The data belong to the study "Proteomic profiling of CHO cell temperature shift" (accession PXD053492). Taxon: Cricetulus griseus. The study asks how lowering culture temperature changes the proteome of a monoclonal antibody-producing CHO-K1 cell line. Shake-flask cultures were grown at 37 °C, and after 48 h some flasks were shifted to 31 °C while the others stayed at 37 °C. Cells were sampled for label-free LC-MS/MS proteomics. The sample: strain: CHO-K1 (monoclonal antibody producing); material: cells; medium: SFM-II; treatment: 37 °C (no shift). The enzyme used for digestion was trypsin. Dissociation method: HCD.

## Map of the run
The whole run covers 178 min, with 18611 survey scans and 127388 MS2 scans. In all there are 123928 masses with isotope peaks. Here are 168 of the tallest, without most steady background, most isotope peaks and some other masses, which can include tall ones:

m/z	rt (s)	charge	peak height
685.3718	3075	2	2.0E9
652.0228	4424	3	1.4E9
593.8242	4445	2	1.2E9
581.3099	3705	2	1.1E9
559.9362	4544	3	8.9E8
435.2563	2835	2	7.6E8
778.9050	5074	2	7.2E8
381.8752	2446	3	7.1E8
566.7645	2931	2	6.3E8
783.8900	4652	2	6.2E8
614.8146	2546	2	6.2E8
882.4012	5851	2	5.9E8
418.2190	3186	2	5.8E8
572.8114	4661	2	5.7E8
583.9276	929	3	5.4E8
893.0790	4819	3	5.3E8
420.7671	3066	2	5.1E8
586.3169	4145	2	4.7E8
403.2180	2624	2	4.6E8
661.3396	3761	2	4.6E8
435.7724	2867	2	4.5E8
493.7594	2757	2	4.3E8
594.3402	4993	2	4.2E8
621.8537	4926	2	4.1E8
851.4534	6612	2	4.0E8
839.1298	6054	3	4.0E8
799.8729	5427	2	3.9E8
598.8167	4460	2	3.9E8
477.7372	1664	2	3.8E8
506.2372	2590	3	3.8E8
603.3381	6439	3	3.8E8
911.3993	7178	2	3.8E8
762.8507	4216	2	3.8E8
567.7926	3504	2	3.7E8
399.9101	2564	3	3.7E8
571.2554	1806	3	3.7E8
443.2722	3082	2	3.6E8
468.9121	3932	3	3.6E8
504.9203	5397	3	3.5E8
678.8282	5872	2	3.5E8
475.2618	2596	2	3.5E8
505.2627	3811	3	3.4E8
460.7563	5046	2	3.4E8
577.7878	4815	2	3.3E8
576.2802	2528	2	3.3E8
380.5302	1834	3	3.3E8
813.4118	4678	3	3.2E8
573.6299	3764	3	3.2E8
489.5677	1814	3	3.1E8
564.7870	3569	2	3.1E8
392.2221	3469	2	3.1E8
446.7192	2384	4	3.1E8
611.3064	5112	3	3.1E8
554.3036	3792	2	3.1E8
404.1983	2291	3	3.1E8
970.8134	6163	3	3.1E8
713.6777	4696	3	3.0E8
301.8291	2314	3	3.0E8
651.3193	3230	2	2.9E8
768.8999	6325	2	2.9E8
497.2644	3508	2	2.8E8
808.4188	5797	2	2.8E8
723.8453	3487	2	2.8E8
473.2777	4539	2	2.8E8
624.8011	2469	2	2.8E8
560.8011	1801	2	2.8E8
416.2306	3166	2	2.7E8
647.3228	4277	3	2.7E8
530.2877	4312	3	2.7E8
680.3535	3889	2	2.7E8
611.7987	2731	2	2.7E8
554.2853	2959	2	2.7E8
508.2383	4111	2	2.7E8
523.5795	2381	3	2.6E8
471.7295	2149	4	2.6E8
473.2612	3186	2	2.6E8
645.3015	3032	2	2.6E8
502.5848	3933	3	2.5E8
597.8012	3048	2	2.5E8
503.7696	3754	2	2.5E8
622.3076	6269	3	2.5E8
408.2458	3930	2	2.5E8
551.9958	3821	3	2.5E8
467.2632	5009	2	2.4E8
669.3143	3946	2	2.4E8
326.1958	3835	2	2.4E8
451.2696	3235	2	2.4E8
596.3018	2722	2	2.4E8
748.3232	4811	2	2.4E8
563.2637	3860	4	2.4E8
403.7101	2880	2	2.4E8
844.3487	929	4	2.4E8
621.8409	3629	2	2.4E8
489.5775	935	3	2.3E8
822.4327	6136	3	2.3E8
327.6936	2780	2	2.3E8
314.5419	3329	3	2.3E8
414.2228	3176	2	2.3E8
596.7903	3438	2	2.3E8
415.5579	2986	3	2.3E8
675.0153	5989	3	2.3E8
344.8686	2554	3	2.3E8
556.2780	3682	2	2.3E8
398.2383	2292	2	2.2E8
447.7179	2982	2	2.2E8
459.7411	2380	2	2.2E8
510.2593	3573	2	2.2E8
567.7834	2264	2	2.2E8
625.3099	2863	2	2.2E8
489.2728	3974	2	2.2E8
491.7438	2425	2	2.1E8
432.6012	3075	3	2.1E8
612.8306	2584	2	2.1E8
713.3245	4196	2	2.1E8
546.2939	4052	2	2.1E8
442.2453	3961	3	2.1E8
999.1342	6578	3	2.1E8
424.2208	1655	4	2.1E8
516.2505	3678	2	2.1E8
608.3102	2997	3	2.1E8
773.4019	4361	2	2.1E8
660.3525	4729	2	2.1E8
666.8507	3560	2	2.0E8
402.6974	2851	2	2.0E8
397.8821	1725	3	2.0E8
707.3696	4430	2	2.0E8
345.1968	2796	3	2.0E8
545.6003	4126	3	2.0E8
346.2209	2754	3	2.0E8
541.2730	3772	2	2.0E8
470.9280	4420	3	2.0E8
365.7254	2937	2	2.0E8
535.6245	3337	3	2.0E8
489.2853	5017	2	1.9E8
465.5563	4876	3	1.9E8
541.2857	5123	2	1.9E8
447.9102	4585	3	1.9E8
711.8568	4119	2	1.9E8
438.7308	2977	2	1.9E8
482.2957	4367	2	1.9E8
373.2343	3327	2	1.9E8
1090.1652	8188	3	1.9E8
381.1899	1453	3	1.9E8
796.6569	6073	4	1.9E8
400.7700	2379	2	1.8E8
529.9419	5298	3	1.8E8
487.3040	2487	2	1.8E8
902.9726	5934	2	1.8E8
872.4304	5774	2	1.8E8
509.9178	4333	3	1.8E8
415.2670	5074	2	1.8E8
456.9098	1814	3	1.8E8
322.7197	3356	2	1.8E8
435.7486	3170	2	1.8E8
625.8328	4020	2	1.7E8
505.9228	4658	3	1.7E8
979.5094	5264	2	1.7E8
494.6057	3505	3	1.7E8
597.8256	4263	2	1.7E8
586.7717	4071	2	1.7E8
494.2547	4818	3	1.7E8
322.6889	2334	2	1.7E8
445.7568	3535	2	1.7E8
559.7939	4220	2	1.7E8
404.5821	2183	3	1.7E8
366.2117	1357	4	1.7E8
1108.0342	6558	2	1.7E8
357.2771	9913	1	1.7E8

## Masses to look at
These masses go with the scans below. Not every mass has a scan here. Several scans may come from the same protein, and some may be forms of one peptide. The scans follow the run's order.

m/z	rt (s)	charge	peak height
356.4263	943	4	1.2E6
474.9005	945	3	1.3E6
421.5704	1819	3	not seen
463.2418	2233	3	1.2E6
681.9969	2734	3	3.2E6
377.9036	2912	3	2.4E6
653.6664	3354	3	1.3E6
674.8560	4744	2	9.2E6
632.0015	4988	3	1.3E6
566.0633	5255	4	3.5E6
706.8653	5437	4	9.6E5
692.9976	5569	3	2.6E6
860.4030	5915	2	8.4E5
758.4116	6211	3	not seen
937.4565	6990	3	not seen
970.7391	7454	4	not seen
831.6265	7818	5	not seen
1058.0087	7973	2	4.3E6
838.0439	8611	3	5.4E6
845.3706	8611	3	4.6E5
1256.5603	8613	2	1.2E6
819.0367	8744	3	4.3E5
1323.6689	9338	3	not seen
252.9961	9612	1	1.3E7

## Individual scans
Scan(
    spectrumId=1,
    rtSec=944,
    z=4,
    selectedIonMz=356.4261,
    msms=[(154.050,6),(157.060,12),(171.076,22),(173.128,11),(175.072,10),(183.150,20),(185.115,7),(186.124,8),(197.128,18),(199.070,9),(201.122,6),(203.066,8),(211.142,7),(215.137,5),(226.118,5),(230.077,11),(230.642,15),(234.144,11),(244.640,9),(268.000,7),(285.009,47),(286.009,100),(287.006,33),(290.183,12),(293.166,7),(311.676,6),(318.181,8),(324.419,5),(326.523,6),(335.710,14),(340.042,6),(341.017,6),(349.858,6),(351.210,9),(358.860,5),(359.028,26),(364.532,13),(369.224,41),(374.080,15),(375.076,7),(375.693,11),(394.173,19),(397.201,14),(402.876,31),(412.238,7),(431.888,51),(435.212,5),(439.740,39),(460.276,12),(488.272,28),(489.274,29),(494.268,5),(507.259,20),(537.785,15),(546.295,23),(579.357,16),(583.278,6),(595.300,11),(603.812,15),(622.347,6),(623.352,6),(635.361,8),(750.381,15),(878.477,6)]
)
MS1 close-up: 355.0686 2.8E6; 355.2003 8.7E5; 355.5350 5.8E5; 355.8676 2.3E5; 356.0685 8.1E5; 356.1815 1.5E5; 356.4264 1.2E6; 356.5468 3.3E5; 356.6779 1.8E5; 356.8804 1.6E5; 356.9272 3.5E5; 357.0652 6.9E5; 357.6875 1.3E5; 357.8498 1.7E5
Peptide: ESDNVKDKLC(+57.02)SK
Confidence in the match: 0.99
Runners-up: nothing close
Protein: Canopy FGF signaling regulator 2 (Cnpy2, G3HRP2)
Peaks accounted for:
| m/z | ion |
|---|---|
| 199.07 | b2-H2O+ |
| 234.14 | y2+ |
| 318.18 | y5++ |
| 326.52 | y8+++ |
| 364.53 | y9+++ |
| 375.69 | y6++ |
| 394.17 | y3+ |
| 402.88 | y10+++ |
| 431.89 | y11+++ |
| 439.74 | y7++ |
| 489.27 | y8++ |
| 507.26 | y4+ |
| 537.79 | y9-NH3++ |
| 546.30 | y9++ |
| 595.30 | y10-NH3++ |
| 603.81 | y10++ |
| 635.36 | y5+ |
| 750.38 | y6+ |
| 878.48 | y7+ |

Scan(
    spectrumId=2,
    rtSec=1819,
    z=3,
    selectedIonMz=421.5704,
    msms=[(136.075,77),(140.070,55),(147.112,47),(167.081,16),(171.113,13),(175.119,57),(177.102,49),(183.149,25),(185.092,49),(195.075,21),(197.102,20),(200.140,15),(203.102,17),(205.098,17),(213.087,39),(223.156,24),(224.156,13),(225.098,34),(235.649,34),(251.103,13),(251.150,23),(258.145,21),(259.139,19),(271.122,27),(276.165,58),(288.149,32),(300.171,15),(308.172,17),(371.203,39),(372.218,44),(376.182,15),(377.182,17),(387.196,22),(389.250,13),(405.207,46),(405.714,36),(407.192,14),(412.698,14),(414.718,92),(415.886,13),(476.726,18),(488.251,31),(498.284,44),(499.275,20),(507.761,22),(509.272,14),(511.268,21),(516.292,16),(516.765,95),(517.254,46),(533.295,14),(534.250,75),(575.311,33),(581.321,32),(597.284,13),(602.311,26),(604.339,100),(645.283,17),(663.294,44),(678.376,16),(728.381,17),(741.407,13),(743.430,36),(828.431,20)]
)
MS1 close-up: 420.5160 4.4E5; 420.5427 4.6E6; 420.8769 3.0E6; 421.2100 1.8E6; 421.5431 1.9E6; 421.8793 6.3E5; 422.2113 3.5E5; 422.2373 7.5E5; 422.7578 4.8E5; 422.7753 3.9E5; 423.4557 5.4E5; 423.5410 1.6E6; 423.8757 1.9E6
Peptide: IKYDPIKEEK
Confidence in the match: 0.98
Runners-up: nothing close
Protein: Vacuolar protein sorting-associated protein 13A isoform X4 (Vps13a, A0A9J7FLN3)
Peaks accounted for:
| m/z | ion |
|---|---|
| 136.08 | Imm-Y |
| 147.11 | y1+ |
| 203.10 | y3++ |
| 258.15 | y2-H2O+ |
| 372.22 | y6++ |
| 511.27 | y8++ |
| 533.30 | y4+ |
| 575.31 | y9++ |
| 743.43 | y6+ |

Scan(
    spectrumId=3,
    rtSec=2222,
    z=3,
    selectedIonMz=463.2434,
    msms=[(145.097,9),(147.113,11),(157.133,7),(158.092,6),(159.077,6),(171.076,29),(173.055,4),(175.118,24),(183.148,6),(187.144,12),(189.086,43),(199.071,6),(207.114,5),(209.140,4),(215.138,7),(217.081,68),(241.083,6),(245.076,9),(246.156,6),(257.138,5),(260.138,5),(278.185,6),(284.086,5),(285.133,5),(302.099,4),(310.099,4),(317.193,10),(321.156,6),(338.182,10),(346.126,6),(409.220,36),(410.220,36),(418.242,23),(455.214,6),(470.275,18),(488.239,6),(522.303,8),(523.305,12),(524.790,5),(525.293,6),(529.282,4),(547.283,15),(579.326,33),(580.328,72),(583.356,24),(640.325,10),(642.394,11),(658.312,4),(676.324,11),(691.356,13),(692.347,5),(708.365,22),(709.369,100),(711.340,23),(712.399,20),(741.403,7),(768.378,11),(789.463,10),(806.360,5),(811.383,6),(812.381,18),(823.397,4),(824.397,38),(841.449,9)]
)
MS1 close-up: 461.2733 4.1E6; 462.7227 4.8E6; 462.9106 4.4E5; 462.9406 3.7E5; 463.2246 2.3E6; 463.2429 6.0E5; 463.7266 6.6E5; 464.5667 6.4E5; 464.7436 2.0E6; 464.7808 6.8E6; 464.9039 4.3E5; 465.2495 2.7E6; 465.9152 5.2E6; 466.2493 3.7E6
Peptide: LREALEEETAAR
Confidence in the match: 0.99
Runners-up: nothing close
Protein: Rab GTPase-binding effector protein 2 (H671_3g10122, A0A061I7E8)
Peaks accounted for:
| m/z | ion |
|---|---|
| 158.09 | y1-NH3+ |
| 175.12 | y1+ |
| 246.16 | y2+ |
| 317.19 | y3+ |
| 418.24 | y4+ |
| 470.28 | b4+ |
| 547.28 | y5+ |
| 583.36 | b5+ |
| 658.31 | y6-H2O+ |
| 676.32 | y6+ |
| 712.40 | b6+ |
| 841.45 | b7+ |
Another precursor seems to contribute: TDEGIAYR/2 at m/z 462.72, with b2+ 217.08, y2+ 338.18, b3+ 346.13, y3+ 409.22, y4+ 522.30, y5+ 579.33, y6+ 708.37, y7+ 823.40

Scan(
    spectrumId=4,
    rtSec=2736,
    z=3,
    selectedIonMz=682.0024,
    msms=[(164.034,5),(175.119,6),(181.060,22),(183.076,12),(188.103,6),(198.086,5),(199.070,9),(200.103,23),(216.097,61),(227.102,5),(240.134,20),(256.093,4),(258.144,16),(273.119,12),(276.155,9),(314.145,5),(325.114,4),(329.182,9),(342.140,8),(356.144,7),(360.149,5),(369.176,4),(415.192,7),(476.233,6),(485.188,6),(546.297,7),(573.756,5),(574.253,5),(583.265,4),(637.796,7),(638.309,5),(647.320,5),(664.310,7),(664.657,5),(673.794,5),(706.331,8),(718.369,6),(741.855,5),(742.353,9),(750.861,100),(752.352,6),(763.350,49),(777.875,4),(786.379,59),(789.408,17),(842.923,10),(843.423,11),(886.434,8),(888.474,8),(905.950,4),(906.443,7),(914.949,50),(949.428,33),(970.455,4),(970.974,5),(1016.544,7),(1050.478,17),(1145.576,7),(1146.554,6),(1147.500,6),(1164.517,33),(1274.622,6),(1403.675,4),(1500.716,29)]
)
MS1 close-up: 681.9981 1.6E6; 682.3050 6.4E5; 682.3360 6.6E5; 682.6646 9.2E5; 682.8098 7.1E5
Peptide: SQGSIAPEEEQVANKAEEK
Confidence in the match: 0.90
Runners-up: nothing close
Protein: SWI/SNF-related matrix-associated actin-dependent regulator of chromatin subfamily E member 1 (LOC100766868, A0A061I3J3)
Peaks accounted for:
| m/z | ion |
|---|---|
| 188.10 | a2+ |
| 198.09 | b2-H2O+ |
| 199.07 | b2-NH3+ |
| 216.10 | b2+ |
| 227.10 | internal PE |
| 256.09 | b3-NH3+ |
| 258.14 | y2-H2O+ |
| 273.12 | b3+ |
| 276.16 | y2+ |
| 329.18 | internal KAE |
| 342.14 | b4-H2O+ |
| 356.14 | internal PEE |
| 360.15 | b4+ |
| 476.23 | y4+ |
| 485.19 | internal PEEE |
| 718.37 | y6+ |
| 741.86 | y13-H2O++ |
| 742.35 | y13-NH3++ |
| 750.86 | y13++ |
| 752.35 | b8-H2O+ |
| 777.88 | y14-NH3++ |
| 786.38 | y14++ |
| 789.41 | y7+ |
| 842.92 | y15++ |
| 843.42 | y15++ isotope |
| 886.43 | y16++ |
| 888.47 | y8+ |
| 905.95 | y17-H2O++ |
| 906.44 | y17-NH3++ |
| 914.95 | y17++ |
| 970.46 | y18-NH3++ |
| 1016.54 | y9+ |
| 1145.58 | y10+ |
| 1274.62 | y11+ |
| 1403.68 | y12+ |
| 1500.72 | y13+ |

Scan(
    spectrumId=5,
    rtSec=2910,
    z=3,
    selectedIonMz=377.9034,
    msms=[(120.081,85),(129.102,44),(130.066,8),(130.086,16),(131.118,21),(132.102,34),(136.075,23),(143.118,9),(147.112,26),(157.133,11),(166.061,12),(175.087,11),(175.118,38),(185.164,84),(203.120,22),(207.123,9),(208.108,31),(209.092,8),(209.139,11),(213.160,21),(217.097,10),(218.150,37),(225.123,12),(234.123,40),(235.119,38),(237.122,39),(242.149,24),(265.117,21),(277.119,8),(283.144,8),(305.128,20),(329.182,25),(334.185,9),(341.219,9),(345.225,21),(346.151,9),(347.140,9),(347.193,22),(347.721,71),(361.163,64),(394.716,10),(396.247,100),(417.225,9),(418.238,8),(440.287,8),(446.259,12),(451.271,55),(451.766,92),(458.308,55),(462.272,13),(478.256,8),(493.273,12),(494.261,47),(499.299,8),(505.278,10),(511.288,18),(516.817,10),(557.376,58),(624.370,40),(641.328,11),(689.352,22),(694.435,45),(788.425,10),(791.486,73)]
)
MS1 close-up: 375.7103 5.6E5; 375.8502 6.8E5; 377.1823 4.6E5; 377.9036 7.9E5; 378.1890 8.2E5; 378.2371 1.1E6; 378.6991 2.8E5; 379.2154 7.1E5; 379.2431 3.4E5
Peptide: VLQPHVIAVR
Confidence in the match: 0.99
Runners-up: nothing close
Protein: Vacuolar protein sorting-associated protein 13A isoform X4 (Vps13a, A0A9J7FLN3)
Peaks accounted for:
| m/z | ion |
|---|---|
| 175.12 | y1+ |
| 185.16 | a2+ |
| 213.16 | b2+ |
| 334.19 | internal PHV |
| 341.22 | b3+ |
| 345.23 | y3+ |
| 347.72 | y6++ |
| 396.25 | y7++ |
| 451.77 | y8-NH3++ |
| 458.31 | y4+ |
| 516.82 | y9++ |
| 557.38 | y5+ |
| 694.44 | y6+ |
| 791.49 | y7+ |

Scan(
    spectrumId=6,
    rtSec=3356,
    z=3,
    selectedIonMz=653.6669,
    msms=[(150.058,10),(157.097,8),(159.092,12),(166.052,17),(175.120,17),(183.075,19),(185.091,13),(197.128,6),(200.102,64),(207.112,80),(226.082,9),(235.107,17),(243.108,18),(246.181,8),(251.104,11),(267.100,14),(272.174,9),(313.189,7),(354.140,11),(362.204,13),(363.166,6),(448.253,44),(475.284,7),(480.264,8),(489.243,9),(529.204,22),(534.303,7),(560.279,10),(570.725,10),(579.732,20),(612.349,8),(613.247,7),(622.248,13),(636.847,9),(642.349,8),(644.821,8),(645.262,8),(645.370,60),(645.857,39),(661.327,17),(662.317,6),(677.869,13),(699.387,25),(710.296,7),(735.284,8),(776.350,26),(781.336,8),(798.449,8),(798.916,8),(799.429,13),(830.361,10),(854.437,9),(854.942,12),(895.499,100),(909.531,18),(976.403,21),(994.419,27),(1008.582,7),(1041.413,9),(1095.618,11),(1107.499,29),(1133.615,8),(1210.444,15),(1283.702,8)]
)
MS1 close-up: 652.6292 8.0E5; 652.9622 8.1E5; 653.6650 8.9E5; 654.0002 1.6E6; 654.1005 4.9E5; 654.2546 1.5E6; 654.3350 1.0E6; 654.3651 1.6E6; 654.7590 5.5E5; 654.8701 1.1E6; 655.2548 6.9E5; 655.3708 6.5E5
Peptide: SFQNQASTSLPVSHISQK
Confidence in the match: 0.99
Runners-up: nothing close
Protein: Vacuolar protein sorting-associated protein 13A isoform X4 (Vps13a, A0A9J7FLN3)
Peaks accounted for:
| m/z | ion |
|---|---|
| 207.11 | a2+ |
| 235.11 | b2+ |
| 362.20 | y3+ |
| 363.17 | b3+ |
| 448.25 | y8++ |
| 475.28 | y4+ |
| 534.30 | internal PVSHI |
| 612.35 | y5+ |
| 642.35 | y12++ |
| 677.87 | y13++ |
| 699.39 | y6+ |
| 798.45 | y7+ |
| 798.92 | y15++ |
| 854.44 | y16-NH3++ |
| 854.94 | y16-NH3++ isotope |
| 895.50 | y8+ |
| 1008.58 | y9+ |
| 1095.62 | y10+ |
| 1283.70 | y12+ |

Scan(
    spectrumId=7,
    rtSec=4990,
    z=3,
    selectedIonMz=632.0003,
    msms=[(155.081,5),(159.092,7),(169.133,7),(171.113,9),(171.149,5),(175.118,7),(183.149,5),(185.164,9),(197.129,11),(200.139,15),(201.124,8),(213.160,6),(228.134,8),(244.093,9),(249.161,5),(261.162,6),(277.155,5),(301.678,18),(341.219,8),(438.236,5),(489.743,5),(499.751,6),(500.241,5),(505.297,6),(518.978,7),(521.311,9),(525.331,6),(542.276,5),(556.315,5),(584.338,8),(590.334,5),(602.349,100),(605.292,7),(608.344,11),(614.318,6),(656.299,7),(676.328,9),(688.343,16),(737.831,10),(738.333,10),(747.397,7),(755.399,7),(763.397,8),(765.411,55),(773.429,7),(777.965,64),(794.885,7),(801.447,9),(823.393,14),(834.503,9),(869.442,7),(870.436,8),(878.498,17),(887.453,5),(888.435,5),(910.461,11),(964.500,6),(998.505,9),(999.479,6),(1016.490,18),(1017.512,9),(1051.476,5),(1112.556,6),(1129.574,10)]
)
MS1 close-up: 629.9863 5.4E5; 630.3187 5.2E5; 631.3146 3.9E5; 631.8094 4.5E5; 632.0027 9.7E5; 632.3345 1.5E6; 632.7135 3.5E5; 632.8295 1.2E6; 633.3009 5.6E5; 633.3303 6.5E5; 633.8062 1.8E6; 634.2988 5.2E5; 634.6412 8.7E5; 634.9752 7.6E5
Peptide: EAKPLSFNELYPSGTLK
Confidence in the match: 0.90
Runners-up: nothing close
Protein: AT hook containing transcription factor 1 (Ahctf1, A0A8C2MCJ9)
Peaks accounted for:
| m/z | ion |
|---|---|
| 200.14 | internal AK |
| 201.12 | y4-NH3++ |
| 244.09 | internal NE |
| 249.16 | internal LY-CO |
| 261.16 | b5-H2O++ |
| 277.16 | internal LY |
| 301.68 | y6++ |
| 499.75 | b9-H2O++ |
| 500.24 | b9-NH3++ |
| 505.30 | y5+ |
| 521.31 | b5-H2O+ |
| 584.34 | y6-H2O+ |
| 602.35 | y6+ |
| 608.34 | b6-H2O+ |
| 747.40 | y7-H2O+ |
| 755.40 | b7-H2O+ |
| 765.41 | y7+ |
| 773.43 | b7+ |
| 869.44 | b8-H2O+ |
| 870.44 | b8-NH3+ |
| 878.50 | y8+ |
| 887.45 | b8+ |
| 998.51 | b9-H2O+ |
| 999.48 | b9-NH3+ |
| 1016.49 | b9+ |
| 1112.56 | b10-NH3+ |
| 1129.57 | b10+ |

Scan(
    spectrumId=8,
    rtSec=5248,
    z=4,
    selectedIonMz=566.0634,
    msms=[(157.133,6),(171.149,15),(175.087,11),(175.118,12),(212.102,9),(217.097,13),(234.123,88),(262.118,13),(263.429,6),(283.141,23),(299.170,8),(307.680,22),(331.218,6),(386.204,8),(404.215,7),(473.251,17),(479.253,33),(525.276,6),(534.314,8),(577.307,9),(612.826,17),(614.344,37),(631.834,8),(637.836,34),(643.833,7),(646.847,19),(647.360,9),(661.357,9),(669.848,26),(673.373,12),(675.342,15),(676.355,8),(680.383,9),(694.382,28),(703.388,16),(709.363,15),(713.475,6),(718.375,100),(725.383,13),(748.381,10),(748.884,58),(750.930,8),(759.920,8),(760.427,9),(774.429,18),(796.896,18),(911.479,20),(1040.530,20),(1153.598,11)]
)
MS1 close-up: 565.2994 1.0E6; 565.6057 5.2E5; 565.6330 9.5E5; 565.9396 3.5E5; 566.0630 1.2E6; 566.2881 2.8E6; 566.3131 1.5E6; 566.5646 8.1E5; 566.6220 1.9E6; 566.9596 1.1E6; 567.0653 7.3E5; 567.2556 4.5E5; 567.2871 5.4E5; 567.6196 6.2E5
Peptide: SVSLNIYGLSLTLSAQWPRR
Confidence in the match: 0.30
Runners-up: nothing close
Protein: Mucin-2 (LOC100766315, A0A9J7H5T4), if the peptide is right
Peaks accounted for:
| m/z | ion |
|---|---|
| 175.12 | y1+ |
| 299.17 | y4-NH3++ |
| 307.68 | y4++ |
| 331.22 | y2+ |
| 614.34 | b6+ |
| 725.38 | y5-NH3+ |

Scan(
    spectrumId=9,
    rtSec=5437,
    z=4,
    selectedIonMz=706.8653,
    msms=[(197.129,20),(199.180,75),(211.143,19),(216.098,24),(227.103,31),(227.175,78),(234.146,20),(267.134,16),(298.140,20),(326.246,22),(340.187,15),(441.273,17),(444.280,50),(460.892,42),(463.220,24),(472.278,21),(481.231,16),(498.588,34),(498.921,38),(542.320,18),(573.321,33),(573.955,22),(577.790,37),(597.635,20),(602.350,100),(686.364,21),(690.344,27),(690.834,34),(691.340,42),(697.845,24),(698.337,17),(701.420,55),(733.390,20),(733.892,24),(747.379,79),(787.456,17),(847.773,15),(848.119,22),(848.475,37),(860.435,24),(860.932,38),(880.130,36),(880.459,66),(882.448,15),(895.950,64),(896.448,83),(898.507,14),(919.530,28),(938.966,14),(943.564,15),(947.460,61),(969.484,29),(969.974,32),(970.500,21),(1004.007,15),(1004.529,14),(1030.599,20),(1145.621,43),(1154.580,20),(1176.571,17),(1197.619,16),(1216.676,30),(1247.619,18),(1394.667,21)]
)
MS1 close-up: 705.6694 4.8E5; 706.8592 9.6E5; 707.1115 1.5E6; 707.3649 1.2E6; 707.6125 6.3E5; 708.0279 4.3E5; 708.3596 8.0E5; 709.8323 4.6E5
Peptide: ADPPSPAVHPFSHPELPEAFVGTPISK
Confidence in the match: 0.90
Runners-up: nothing close
Protein: AT hook containing transcription factor 1 (Ahctf1, A0A8C2MCJ9)
Peaks accounted for:
| m/z | ion |
|---|---|
| 234.15 | y2+ |
| 298.14 | internal PEA |
| 340.19 | internal PEL |
| 444.28 | y4+ |
| 573.32 | y11++ |
| 602.35 | y6+ |
| 701.42 | y7+ |
| 733.89 | y14-H2O++ |
| 847.77 | y24+++ |
| 848.48 | y8+ |
| 880.13 | y25+++ |
| 880.46 | y25+++ isotope |
| 919.53 | y9+ |
| 969.48 | b10+ |
| 1145.62 | y11+ |

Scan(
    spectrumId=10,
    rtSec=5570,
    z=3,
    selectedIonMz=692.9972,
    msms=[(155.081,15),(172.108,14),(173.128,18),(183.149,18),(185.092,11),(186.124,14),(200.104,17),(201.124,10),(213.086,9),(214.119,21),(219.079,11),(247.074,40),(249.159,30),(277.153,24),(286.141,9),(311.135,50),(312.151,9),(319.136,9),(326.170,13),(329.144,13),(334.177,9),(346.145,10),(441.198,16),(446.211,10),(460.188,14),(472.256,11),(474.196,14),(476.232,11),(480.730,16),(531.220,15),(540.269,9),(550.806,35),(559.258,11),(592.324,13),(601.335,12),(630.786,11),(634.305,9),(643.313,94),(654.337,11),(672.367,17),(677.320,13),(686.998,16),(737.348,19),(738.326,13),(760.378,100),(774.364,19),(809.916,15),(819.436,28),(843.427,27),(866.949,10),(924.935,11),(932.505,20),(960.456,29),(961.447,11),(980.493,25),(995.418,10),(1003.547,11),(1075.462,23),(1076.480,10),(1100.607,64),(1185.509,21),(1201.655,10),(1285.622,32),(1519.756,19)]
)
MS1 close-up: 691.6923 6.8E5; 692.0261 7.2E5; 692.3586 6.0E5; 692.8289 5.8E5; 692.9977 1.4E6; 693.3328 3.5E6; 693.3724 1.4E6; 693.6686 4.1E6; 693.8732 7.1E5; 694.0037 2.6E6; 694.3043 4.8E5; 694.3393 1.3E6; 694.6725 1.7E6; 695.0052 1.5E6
Peptide: QAQYLGMPIDGPFKPDHY
Confidence in the match: 0.90
Runners-up: nothing close
Protein: Adenosylhomocysteinase (Ahcy, G3HAN8)
Peaks accounted for:
| m/z | ion |
|---|---|
| 172.11 | a2+ |
| 200.10 | b2+ |
| 286.14 | internal IDG |
| 311.14 | b3-NH3+ |
| 319.14 | y2+ |
| 326.17 | internal PID |
| 334.18 | internal YLG |
| 474.20 | b4-NH3+ |
| 480.73 | y8++ |
| 531.22 | y4+ |
| 634.31 | y11-H2O++ |
| 643.31 | y11++ |
| 687.00 | precursor-H2O+++ |
| 737.35 | y13++ |
| 774.36 | b7-H2O+ |
| 960.46 | y8+ |
| 1285.62 | y11+ |

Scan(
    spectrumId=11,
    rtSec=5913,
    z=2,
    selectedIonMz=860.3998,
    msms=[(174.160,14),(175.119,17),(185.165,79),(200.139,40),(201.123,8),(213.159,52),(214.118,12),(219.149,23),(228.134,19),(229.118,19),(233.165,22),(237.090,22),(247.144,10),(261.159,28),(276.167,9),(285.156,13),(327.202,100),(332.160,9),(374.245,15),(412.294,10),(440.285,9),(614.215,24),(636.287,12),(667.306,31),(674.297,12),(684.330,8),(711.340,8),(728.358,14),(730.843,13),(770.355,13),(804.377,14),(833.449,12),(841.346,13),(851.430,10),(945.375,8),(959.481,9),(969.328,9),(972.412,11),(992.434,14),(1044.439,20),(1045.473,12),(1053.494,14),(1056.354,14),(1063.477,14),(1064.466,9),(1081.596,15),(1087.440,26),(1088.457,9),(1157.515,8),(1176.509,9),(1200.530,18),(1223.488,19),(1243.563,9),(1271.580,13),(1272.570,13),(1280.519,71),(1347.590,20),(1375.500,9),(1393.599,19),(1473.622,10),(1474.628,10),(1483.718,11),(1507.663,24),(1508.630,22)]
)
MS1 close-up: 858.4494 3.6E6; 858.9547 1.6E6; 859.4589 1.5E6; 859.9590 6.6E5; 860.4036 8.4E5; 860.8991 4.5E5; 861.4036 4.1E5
Peptide: LVNLGC(+57.02)AMGHPSFVMS
Confidence in the match: 0.99
Runners-up: nothing close
Protein: Adenosylhomocysteinase (Ahcy, G3HAN8)
Peaks accounted for:
| m/z | ion |
|---|---|
| 185.17 | a2+ |
| 200.14 | internal NL-CO |
| 213.16 | b2+ |
| 214.12 | internal VN |
| 219.15 | internal FV-CO |
| 228.13 | internal NL |
| 237.09 | y2+ |
| 247.14 | internal FV |
| 285.16 | internal NLG |
| 327.20 | b3+ |
| 332.16 | internal PSF |
| 412.29 | a4+ |
| 440.29 | b4+ |
| 667.31 | y6+ |
| 711.34 | b7-NH3+ |
| 804.38 | y7+ |
| 992.43 | y9+ |
| 1045.47 | y10-H2O+ |
| 1053.49 | b10+ |
| 1063.48 | y10+ |
| 1223.49 | y11+ |
| 1280.52 | y12+ |
| 1393.60 | y13+ |
| 1483.72 | b14+ |
| 1507.66 | y14+ |

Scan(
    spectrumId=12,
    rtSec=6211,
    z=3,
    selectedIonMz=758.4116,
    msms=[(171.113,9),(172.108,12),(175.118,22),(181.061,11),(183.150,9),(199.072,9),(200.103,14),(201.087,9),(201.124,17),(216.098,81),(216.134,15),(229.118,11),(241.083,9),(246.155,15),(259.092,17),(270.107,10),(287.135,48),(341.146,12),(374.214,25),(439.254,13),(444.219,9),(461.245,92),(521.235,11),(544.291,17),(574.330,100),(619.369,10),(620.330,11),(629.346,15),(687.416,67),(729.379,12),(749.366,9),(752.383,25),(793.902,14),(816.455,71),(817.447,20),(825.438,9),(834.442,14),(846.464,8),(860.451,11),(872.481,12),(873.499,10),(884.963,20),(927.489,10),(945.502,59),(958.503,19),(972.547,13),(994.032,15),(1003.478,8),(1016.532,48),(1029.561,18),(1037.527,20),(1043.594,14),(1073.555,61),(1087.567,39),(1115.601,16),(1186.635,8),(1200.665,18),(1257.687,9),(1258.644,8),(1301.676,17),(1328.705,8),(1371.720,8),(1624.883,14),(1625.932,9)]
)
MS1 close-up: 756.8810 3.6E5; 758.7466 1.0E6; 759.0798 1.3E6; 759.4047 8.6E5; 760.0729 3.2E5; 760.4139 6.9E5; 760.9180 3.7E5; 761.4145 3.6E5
Peptide: SQAFSKPILDLGAEELISQAR
Confidence in the match: 0.90
Runners-up: nothing close
Protein: Armadillo repeat-containing protein 6 (Armc6, A0A9J7J5U2)
Peaks accounted for:
| m/z | ion |
|---|---|
| 171.11 | internal LG |
| 172.11 | internal QA-CO |
| 175.12 | y1+ |
| 199.07 | b2-NH3+ |
| 200.10 | internal QA |
| 201.09 | internal AE |
| 201.12 | internal IS |
| 216.10 | b2+ |
| 216.13 | internal SK |
| 229.12 | internal LD |
| 241.08 | internal EE-H2O |
| 246.16 | y2+ |
| 259.09 | internal EE |
| 270.11 | b3-NH3+ |
| 287.14 | b3+ |
| 374.21 | y3+ |
| 439.25 | internal PILD |
| 444.22 | y4-NH3+ |
| 461.25 | y4+ |
| 521.24 | b5+ |
| 544.29 | b10++ |
| 574.33 | y5+ |
| 620.33 | b12-H2O++ |
| 629.35 | b12++ |
| 687.42 | y6+ |
| 729.38 | b14++ |
| 793.90 | b15++ |
| 816.46 | y7+ |
| 927.49 | y8-H2O+ |
| 945.50 | y8+ |
| 972.55 | b9+ |
| 994.03 | y18++ |
| 1016.53 | y9+ |
| 1029.56 | y19++ |
| 1073.56 | y10+ |
| 1087.57 | b10+ |
| 1186.64 | y11+ |
| 1200.67 | b11+ |
| 1257.69 | b12+ |
| 1301.68 | y12+ |
| 1328.71 | b13+ |
| 1624.88 | y15+ |

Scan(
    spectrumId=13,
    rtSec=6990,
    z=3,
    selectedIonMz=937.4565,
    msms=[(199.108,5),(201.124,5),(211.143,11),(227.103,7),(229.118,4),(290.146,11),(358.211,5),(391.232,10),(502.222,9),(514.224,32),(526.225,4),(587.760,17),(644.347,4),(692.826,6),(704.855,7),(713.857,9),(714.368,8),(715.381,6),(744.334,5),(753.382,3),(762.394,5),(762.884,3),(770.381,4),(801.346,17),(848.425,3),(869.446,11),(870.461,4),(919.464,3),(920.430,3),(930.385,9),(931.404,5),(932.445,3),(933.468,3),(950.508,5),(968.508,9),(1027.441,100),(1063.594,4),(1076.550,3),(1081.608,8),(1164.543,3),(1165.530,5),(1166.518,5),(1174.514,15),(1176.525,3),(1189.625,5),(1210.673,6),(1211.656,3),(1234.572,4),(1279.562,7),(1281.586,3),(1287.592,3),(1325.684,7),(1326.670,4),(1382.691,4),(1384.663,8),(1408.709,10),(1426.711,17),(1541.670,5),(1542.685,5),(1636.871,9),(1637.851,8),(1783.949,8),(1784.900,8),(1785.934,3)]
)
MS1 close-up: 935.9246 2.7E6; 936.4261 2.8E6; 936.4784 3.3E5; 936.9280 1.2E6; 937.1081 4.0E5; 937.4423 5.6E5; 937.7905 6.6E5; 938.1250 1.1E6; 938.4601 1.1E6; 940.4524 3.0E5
Peptide: EVLSGFHVVLEDTPLFPEGGGQPDDR
Confidence in the match: 0.99
Runners-up: nothing close
Protein: Alanyl-tRNA editing protein Aarsd1 (LOC100752322, G3HLZ7)
Peaks accounted for:
| m/z | ion |
|---|---|
| 199.11 | internal TP |
| 201.12 | a2+ |
| 211.14 | internal PL |
| 227.10 | internal PE |
| 229.12 | b2+ |
| 290.15 | y2+ |
| 358.21 | internal PLF |
| 502.22 | y4+ |
| 514.22 | y10++ |
| 526.23 | internal PEGGGQ |
| 587.76 | y11++ |
| 692.83 | y13++ |
| 704.86 | b13-H2O++ |
| 713.86 | b13++ |
| 744.33 | y7+ |
| 753.38 | b14-H2O++ |
| 762.39 | b14++ |
| 770.38 | b7+ |
| 801.35 | y8+ |
| 869.45 | b8+ |
| 930.39 | y9+ |
| 950.51 | b9-H2O+ |
| 968.51 | b9+ |
| 1027.44 | y10+ |
| 1063.59 | b10-H2O+ |
| 1081.61 | b10+ |
| 1174.51 | y11+ |
| 1287.59 | y12+ |
| 1325.68 | b12+ |
| 1384.66 | y13+ |
| 1408.71 | b13-H2O+ |
| 1426.71 | b13+ |
| 1636.87 | b15+ |
| 1783.95 | b16+ |

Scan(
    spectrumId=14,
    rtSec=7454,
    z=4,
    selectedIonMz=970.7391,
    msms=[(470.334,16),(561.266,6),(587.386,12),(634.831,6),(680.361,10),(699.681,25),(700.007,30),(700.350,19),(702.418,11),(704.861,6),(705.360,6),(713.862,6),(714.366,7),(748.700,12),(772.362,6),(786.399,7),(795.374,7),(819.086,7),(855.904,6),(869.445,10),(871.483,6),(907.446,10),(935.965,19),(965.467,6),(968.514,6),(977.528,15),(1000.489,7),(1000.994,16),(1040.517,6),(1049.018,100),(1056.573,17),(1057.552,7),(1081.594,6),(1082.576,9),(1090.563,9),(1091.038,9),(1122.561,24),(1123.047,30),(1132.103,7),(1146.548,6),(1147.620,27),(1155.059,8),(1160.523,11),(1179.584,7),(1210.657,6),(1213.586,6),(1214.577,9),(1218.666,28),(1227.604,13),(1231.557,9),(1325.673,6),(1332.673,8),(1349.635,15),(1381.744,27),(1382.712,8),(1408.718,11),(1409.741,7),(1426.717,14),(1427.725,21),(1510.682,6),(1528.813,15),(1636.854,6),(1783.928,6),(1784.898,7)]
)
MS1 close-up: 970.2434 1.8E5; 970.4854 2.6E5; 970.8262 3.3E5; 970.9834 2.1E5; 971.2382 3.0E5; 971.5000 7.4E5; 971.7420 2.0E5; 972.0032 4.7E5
Against scan 13, the neutral mass is about 1069.58 Da heavier. Recurring here: that scan's b8+, b9+, b10+, b12+, b13+, b13++, b15+ and b16+. Shifted by that mass, divided by the ion's charge: scan 13's y10++ to 1049.02 (y20++ here), y11++ to 1122.56 (y21++ here), y13++ to 1227.60 (y23++ here).
Peptide: EVLSGFHVVLEDTPLFPEGGGQPDDRGTIDDISVLR
Confidence in the match: 0.90
Runners-up: nothing close
Protein: Alanyl-tRNA editing protein Aarsd1 (LOC100752322, G3HLZ7)
Peaks accounted for:
| m/z | ion |
|---|---|
| 587.39 | y5+ |
| 680.36 | y12++ |
| 699.68 | y20+++ |
| 702.42 | y6+ |
| 704.86 | b13-H2O++ |
| 705.36 | b13-H2O++ isotope |
| 713.86 | b13++ |
| 714.37 | b13++ isotope |
| 748.70 | y21+++ |
| 786.40 | y14++ |
| 869.45 | b8+ |
| 907.45 | y17++ |
| 935.97 | y18++ |
| 968.51 | b9+ |
| 1000.49 | y19++ |
| 1000.99 | y19++ isotope |
| 1040.52 | y20-NH3++ |
| 1049.02 | y20++ |
| 1081.59 | b10+ |
| 1091.04 | b21++ |
| 1122.56 | y21++ |
| 1146.55 | b22-NH3++ |
| 1155.06 | b22++ |
| 1210.66 | b11+ |
| 1227.60 | y23++ |
| 1325.67 | b12+ |
| 1408.72 | b13-H2O+ |
| 1426.72 | b13+ |
| 1427.73 | b13+ isotope |
| 1636.85 | b15+ |
| 1783.93 | b16+ |

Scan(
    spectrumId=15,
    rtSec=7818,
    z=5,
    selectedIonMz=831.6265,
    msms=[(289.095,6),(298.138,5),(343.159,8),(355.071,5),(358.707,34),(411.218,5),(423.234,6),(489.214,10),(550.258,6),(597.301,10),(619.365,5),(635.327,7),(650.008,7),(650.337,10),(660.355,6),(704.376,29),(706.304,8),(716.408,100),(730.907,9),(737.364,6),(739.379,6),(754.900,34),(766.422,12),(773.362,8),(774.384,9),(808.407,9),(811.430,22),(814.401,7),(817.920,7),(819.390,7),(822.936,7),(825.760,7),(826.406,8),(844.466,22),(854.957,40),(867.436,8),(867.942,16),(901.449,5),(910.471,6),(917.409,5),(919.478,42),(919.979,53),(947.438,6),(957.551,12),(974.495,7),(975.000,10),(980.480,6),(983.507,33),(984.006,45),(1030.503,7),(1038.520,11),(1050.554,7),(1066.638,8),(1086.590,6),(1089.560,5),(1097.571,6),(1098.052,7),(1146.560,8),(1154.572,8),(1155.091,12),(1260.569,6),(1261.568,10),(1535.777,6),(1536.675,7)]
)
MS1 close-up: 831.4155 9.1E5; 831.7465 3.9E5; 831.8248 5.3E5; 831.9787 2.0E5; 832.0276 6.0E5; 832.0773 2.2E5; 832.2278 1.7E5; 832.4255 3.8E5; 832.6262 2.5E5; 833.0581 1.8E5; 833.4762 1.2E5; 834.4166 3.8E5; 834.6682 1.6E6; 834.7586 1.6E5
Peptide: VSLDSLQEPTHDVLQALNDLQESLTGSRPQEVSAHLAR
Confidence in the match: 0.90
Runners-up: nothing close
Protein: Armadillo repeat-containing protein 6 (Armc6, A0A9J7J5U2)
Peaks accounted for:
| m/z | ion |
|---|---|
| 343.16 | internal LND |
| 550.26 | internal PTHDV |
| 704.38 | y13++ |
| 754.90 | y14++ |
| 854.96 | y16++ |
| 867.44 | b16++ |
| 867.94 | b16++ isotope |
| 910.47 | y17-H2O++ |
| 919.48 | y17++ |
| 919.98 | y17++ isotope |
| 974.50 | y18-H2O++ |
| 975.00 | y18-NH3++ |
| 983.51 | y18++ |
| 984.01 | y18++ isotope |
| 1038.52 | b19++ |
| 1097.57 | y20++ |
| 1154.57 | y21++ |
Another precursor seems to contribute: LSC(+57.02)QPMLSLDDFQLQPPVTFR/3 at m/z 831.41, with y3+ 423.23, b4+ 489.21, y6+ 716.41, y7+ 844.47, y8+ 957.55, b9+ 1030.50

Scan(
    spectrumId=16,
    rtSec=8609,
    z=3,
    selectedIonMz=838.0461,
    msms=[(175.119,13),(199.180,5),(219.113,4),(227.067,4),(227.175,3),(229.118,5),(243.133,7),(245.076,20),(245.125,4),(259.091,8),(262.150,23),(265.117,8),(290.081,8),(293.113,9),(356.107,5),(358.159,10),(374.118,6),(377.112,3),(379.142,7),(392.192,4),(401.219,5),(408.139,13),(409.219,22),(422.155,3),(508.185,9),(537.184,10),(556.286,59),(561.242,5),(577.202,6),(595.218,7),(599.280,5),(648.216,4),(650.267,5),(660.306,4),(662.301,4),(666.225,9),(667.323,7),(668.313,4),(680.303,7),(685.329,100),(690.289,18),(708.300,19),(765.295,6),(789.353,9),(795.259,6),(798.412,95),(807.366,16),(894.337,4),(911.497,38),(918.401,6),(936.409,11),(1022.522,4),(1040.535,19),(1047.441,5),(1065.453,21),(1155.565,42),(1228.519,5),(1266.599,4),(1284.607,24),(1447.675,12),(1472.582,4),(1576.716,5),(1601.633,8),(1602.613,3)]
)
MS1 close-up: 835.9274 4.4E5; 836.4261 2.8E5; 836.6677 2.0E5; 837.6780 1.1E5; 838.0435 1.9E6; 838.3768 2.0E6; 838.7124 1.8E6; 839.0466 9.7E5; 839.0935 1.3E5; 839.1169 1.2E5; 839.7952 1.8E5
Peptide: FAC(+57.02)ESIVEEYEDELIEFFSR
Confidence in the match: 0.99
Runners-up: nothing close
Protein: Canopy FGF signaling regulator 2 (Cnpy2, G3HRP2)
Peaks accounted for:
| m/z | ion |
|---|---|
| 175.12 | y1+ |
| 199.18 | internal LI-CO |
| 219.11 | b2+ |
| 227.07 | internal ED-H2O |
| 227.18 | internal LI |
| 229.12 | internal VE |
| 243.13 | internal EL |
| 245.08 | internal ED |
| 245.13 | y2-NH3+ |
| 259.09 | internal EE |
| 262.15 | y2+ |
| 265.12 | internal EY-CO |
| 290.08 | internal C(+57.02)E |
| 293.11 | internal EY |
| 356.11 | internal EDE-H2O |
| 358.16 | internal VEE |
| 374.12 | internal EDE |
| 377.11 | internal C(+57.02)ES |
| 379.14 | b3+ |
| 392.19 | y3-NH3+ |
| 408.14 | internal YED |
| 409.22 | y3+ |
| 422.16 | internal EEY |
| 508.19 | b4+ |
| 537.18 | internal EYED |
| 556.29 | y4+ |
| 577.20 | b5-H2O+ |
| 595.22 | b5+ |
| 667.32 | y5-H2O+ |
| 680.30 | a6+ |
| 685.33 | y5+ |
| 690.29 | b6-H2O+ |
| 708.30 | b6+ |
| 789.35 | b7-H2O+ |
| 798.41 | y6+ |
| 807.37 | b7+ |
| 911.50 | y7+ |
| 918.40 | b8-H2O+ |
| 936.41 | b8+ |
| 1022.52 | y8-H2O+ |
| 1040.54 | y8+ |
| 1047.44 | b9-H2O+ |
| 1065.45 | b9+ |
| 1155.57 | y9+ |
| 1228.52 | b10+ |
| 1266.60 | y10-H2O+ |
| 1284.61 | y10+ |
| 1447.68 | y11+ |
| 1472.58 | b12+ |
| 1576.72 | y12+ |
| 1601.63 | b13+ |

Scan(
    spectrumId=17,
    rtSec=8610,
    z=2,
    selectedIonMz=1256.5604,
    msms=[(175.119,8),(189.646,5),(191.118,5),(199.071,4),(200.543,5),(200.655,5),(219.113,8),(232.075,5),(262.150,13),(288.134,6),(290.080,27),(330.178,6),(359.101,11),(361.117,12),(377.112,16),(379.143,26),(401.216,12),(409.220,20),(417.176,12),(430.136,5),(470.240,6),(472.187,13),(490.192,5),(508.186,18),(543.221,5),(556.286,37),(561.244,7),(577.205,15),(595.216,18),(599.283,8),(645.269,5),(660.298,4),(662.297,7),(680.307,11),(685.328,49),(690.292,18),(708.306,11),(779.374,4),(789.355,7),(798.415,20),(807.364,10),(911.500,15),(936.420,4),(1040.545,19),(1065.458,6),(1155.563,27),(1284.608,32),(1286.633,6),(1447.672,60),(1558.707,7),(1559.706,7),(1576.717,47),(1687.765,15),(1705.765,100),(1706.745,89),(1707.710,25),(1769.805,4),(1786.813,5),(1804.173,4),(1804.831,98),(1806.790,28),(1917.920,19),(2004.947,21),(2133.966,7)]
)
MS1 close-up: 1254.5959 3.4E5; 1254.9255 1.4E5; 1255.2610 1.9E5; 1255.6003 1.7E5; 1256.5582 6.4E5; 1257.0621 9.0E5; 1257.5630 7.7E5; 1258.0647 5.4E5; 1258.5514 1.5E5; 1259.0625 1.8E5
The same neutral mass as scan 16, in a different charge state and at about the same time. Recurring here: that scan's y5+, y6+, y7+, y8+, y9+, y10+, y11+ and y12+.
Peptide: FAC(+57.02)ESIVEEYEDELIEFFSR
Confidence in the match: 0.99
Runners-up: nothing close
Protein: Canopy FGF signaling regulator 2 (Cnpy2, G3HRP2)
Peaks accounted for:
| m/z | ion |
|---|---|
| 175.12 | y1+ |
| 191.12 | a2+ |
| 219.11 | b2+ |
| 232.08 | internal AC(+57.02) |
| 262.15 | y2+ |
| 290.08 | internal C(+57.02)E |
| 359.10 | internal C(+57.02)ES-H2O |
| 361.12 | internal AC(+57.02)E |
| 377.11 | internal C(+57.02)ES |
| 379.14 | b3+ |
| 409.22 | y3+ |
| 508.19 | b4+ |
| 556.29 | y4+ |
| 577.21 | b5-H2O+ |
| 595.22 | b5+ |
| 680.31 | a6+ |
| 685.33 | y5+ |
| 690.29 | b6-H2O+ |
| 708.31 | b6+ |
| 779.37 | a7+ |
| 789.36 | b7-H2O+ |
| 798.42 | y6+ |
| 807.36 | b7+ |
| 911.50 | y7+ |
| 936.42 | b8+ |
| 1040.55 | y8+ |
| 1065.46 | b9+ |
| 1155.56 | y9+ |
| 1284.61 | y10+ |
| 1447.67 | y11+ |
| 1558.71 | y12-H2O+ |
| 1559.71 | y12-NH3+ |
| 1576.72 | y12+ |
| 1687.77 | y13-H2O+ |
| 1705.77 | y13+ |
| 1786.81 | y14-H2O+ |
| 1804.83 | y14+ |
| 1917.92 | y15+ |
| 2004.95 | y16+ |
| 2133.97 | y17+ |

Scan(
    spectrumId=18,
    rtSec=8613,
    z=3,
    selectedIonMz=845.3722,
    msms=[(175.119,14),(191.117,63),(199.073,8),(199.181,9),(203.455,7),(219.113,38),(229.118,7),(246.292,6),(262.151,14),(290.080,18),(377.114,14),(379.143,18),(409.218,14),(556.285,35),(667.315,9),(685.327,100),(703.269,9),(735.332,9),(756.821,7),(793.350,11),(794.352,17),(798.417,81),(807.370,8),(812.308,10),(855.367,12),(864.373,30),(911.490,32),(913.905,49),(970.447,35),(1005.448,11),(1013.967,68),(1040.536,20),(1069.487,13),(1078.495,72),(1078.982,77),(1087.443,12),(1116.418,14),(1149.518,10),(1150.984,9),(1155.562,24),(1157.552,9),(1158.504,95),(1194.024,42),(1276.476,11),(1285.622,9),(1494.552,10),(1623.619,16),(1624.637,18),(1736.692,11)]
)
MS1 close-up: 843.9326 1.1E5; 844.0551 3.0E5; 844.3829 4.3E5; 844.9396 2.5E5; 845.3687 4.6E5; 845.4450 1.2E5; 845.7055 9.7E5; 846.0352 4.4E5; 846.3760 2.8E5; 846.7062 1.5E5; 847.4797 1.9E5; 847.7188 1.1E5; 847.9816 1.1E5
Against scan 16, this peptide measures about 21.98 Da heavier. Recurring here: scan 16's y2+, y3+, y4+, y5+, y6+, y7+, y8+ and y9+. Moved by the same mass: that scan's b12+ to 1494.55, b13+ to 1623.62.
Peptide: FAC(+57.02)ESIVEEYEDELIEFFSR and a sodium ion in place of a proton (+21.982 Da), position not fixed by the fragments
Confidence in the match: 0.90
Runners-up: nothing close
Protein: Canopy FGF signaling regulator 2 (Cnpy2, G3HRP2)
Peaks accounted for:
| m/z | ion |
|---|---|
| 175.12 | y1+ |
| 191.12 | a2+ |
| 219.11 | b2+ |
| 229.12 | internal VE |
| 262.15 | y2+ |
| 290.08 | internal C(+57.02)E |
| 377.11 | internal C(+57.02)ES |
| 379.14 | b3+ |
| 409.22 | y3+ |
| 556.29 | y4+ |
| 667.32 | y5-H2O+ |
| 685.33 | y5+ |
| 735.33 | y11++ |
| 798.42 | y6+ |
| 807.37 | b7+ |
| 855.37 | y13-H2O++ |
| 864.37 | y13++ |
| 911.49 | y7+ |
| 913.91 | y14++ |
| 970.45 | y15++ |
| 1005.45 | y16-NH3++ |
| 1013.97 | y16++ |
| 1040.54 | y8+ |
| 1069.49 | y17-H2O++ |
| 1078.50 | y17++ |
| 1155.56 | y9+ |
| 1158.50 | y18++ |
| 1194.02 | y19++ |
| 1494.55 | b12+ |
| 1623.62 | b13+ |
| 1736.69 | b14+ |

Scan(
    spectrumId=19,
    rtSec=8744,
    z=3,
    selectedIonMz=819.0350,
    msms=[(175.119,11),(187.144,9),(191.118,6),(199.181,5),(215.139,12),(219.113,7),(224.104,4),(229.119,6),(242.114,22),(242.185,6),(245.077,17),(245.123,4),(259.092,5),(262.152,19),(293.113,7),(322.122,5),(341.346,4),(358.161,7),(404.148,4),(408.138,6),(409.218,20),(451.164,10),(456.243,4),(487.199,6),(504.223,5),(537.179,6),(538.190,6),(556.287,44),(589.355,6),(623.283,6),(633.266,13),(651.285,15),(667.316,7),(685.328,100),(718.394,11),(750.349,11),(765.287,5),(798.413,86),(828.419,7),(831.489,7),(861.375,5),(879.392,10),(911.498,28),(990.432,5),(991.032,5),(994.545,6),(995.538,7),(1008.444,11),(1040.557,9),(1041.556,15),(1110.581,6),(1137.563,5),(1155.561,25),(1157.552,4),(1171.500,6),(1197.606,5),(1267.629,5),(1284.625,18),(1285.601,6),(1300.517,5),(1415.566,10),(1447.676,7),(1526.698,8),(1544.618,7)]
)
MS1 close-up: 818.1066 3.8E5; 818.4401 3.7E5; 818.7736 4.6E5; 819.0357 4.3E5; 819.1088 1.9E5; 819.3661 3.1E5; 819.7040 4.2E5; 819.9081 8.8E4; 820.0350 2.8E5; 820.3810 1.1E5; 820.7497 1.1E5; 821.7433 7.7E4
Relative to scan 17, this peptide measures about 57.02 Da lighter. The peaks in common include that scan's y3+, y4+, y5+, y6+, y7+, y9+, y10+ and y11+. Shifted by that mass: that scan's b3+ to 322.12, b4+ to 451.16, b5+ to 538.19, b6+ to 651.29, b7+ to 750.35.
Peptide: FACESIVEEYEDELIEFFSR
Confidence in the match: 0.99
Runners-up: nothing close
Protein: Canopy FGF signaling regulator 2 (Cnpy2, G3HRP2)
Peaks accounted for:
| m/z | ion |
|---|---|
| 175.12 | y1+ |
| 191.12 | a2+ |
| 219.11 | b2+ |
| 229.12 | internal VE |
| 245.08 | internal ED |
| 245.12 | y2-NH3+ |
| 259.09 | internal EE |
| 262.15 | y2+ |
| 293.11 | internal EY |
| 322.12 | b3+ |
| 358.16 | internal VEE |
| 408.14 | internal YED |
| 409.22 | y3+ |
| 451.16 | b4+ |
| 537.18 | internal EYED |
| 538.19 | b5+ |
| 556.29 | y4+ |
| 623.28 | a6+ |
| 633.27 | b6-H2O+ |
| 651.29 | b6+ |
| 667.32 | y5-H2O+ |
| 685.33 | y5+ |
| 750.35 | b7+ |
| 798.41 | y6+ |
| 861.38 | b8-H2O+ |
| 879.39 | b8+ |
| 911.50 | y7+ |
| 990.43 | b9-H2O+ |
| 1008.44 | b9+ |
| 1137.56 | y9-H2O+ |
| 1155.56 | y9+ |
| 1171.50 | b10+ |
| 1284.63 | y10+ |
| 1415.57 | b12+ |
| 1447.68 | y11+ |
| 1544.62 | b13+ |

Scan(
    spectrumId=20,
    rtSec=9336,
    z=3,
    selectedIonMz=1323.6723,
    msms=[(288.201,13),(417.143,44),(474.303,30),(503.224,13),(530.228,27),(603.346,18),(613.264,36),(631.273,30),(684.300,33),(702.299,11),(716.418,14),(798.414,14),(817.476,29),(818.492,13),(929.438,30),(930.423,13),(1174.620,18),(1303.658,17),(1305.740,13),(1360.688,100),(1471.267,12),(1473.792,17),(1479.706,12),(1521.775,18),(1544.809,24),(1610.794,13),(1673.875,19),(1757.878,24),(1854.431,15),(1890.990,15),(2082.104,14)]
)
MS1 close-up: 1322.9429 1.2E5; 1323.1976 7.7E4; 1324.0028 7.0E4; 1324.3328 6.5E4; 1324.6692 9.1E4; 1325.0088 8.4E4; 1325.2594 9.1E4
Peptide: (+42.01)-MQDLTAQVTSELLHFPEVTIEALGEDEITLESVLR
Confidence in the match: 0.90
Runners-up: nothing close
Protein: AT hook containing transcription factor 1 (Ahctf1, A0A8C2MCJ9)
Peaks accounted for:
| m/z | ion |
|---|---|
| 288.20 | y2+ |
| 417.14 | b3+ |
| 474.30 | y4+ |
| 530.23 | b4+ |
| 603.35 | y5+ |
| 613.26 | b5-H2O+ |
| 631.27 | b5+ |
| 684.30 | b6-H2O+ |
| 716.42 | y6+ |
| 817.48 | y7+ |
| 929.44 | b8+ |
| 1174.62 | y10+ |
| 1303.66 | y11+ |
| 1360.69 | y12+ |
| 1473.79 | y13+ |
| 1544.81 | y14+ |
| 1673.88 | y15+ |

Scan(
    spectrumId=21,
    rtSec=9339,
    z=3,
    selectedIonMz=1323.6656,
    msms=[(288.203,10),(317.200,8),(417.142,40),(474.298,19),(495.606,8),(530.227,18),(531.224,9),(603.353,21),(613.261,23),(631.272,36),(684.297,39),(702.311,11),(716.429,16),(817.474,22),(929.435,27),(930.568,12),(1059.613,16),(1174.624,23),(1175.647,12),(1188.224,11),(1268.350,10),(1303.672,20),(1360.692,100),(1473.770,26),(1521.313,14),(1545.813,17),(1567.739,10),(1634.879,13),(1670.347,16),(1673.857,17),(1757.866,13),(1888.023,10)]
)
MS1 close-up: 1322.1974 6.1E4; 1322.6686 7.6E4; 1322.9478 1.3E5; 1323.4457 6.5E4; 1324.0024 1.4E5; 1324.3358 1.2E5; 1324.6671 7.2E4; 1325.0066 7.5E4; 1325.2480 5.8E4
The same precursor as scan 20 and at about the same time. Shared peaks include that scan's y5+, y6+, y7+, y10+, y11+, y12+, y13+ and y15+.
Peptide: (+42.01)-MQDLTAQVTSELLHFPEVTIEALGEDEITLESVLR
Confidence in the match: 0.99
Runners-up: nothing close
Protein: AT hook containing transcription factor 1 (Ahctf1, A0A8C2MCJ9)
Peaks accounted for:
| m/z | ion |
|---|---|
| 288.20 | y2+ |
| 417.14 | b3+ |
| 474.30 | y4+ |
| 530.23 | b4+ |
| 603.35 | y5+ |
| 613.26 | b5-H2O+ |
| 631.27 | b5+ |
| 684.30 | b6-H2O+ |
| 702.31 | b6+ |
| 716.43 | y6+ |
| 817.47 | y7+ |
| 929.44 | b8+ |
| 930.57 | y8+ |
| 1059.61 | y9+ |
| 1174.62 | y10+ |
| 1303.67 | y11+ |
| 1360.69 | y12+ |
| 1473.77 | y13+ |
| 1567.74 | b28-H2O++ |
| 1673.86 | y15+ |

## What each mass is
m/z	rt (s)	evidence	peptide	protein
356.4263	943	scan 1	ESDNVKDKLC(+57.02)SK	Cnpy2
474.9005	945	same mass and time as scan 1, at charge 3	ESDNVKDKLC(+57.02)SK	Cnpy2
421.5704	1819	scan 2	IKYDPIKEEK	Vps13a
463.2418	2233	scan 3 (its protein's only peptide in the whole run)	LREALEEETAAR	Rab GTPase-binding effector protein 2 (A0A061I7E8) (rests on one peptide)
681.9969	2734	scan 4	SQGSIAPEEEQVANKAEEK	SWI/SNF-related matrix-associated actin-dependent regulator of chromatin subfamily E member 1 (A0A061I3J3)
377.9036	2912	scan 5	VLQPHVIAVR	Vps13a
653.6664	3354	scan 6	SFQNQASTSLPVSHISQK	Vps13a
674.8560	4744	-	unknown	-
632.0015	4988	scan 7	EAKPLSFNELYPSGTLK	Ahctf1
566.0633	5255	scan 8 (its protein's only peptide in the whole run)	SVSLNIYGLSLTLSAQWPRR (only a guess)	Mucin-2 (A0A9J7H5T4), if the peptide is right (rests on one peptide)
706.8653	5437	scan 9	ADPPSPAVHPFSHPELPEAFVGTPISK	Ahctf1
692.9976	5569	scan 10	QAQYLGMPIDGPFKPDHY	Ahcy
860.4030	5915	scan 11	LVNLGC(+57.02)AMGHPSFVMS	Ahcy
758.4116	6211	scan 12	SQAFSKPILDLGAEELISQAR	Armc6
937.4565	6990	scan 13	EVLSGFHVVLEDTPLFPEGGGQPDDR	Alanyl-tRNA editing protein Aarsd1 (G3HLZ7)
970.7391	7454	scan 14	EVLSGFHVVLEDTPLFPEGGGQPDDRGTIDDISVLR	Alanyl-tRNA editing protein Aarsd1 (G3HLZ7)
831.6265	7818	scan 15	VSLDSLQEPTHDVLQALNDLQESLTGSRPQEVSAHLAR	Armc6
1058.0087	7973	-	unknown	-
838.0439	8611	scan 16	FAC(+57.02)ESIVEEYEDELIEFFSR	Cnpy2
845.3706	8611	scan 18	FAC(+57.02)ESIVEEYEDELIEFFSR plus a sodium ion in place of a proton (+21.982 Da), site not determined	Cnpy2
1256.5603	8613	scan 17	FAC(+57.02)ESIVEEYEDELIEFFSR	Cnpy2
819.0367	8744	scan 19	FACESIVEEYEDELIEFFSR	Cnpy2
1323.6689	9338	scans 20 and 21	(+42.01)-MQDLTAQVTSELLHFPEVTIEALGEDEITLESVLR	Ahctf1
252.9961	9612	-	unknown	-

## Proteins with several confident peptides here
- Scans 1, 16, 17, 18 and 19: 2 peptides of Canopy FGF signaling regulator 2 (Cnpy2, G3HRP2). These scans cover residues 135-166 of its 182 residues.
- Scans 2, 5 and 6: 3 peptides of Vacuolar protein sorting-associated protein 13A isoform X4 (Vps13a, A0A9J7FLN3). These scans cover residues 96-105, 805-822 and 2606-2615 of its 3166 residues.
- Scans 7, 9, 20 and 21: 3 peptides of AT hook containing transcription factor 1 (Ahctf1, A0A8C2MCJ9). These scans cover residues 1-35, 1083-1109 and 1536-1552 of its 2241 residues.
- Scans 10 and 11: 2 peptides of Adenosylhomocysteinase (Ahcy, G3HAN8). These scans cover residues 344-359 and 413-430 of its 432 residues.
- Scans 12 and 15: 2 peptides of Armadillo repeat-containing protein 6 (Armc6, A0A9J7J5U2). These scans cover residues 54-91 and 417-437 of its 473 residues.
- Scans 13 and 14: 2 peptides of Alanyl-tRNA editing protein Aarsd1 (LOC100752322, G3HLZ7). These scans cover residues 36-71 of its 412 residues.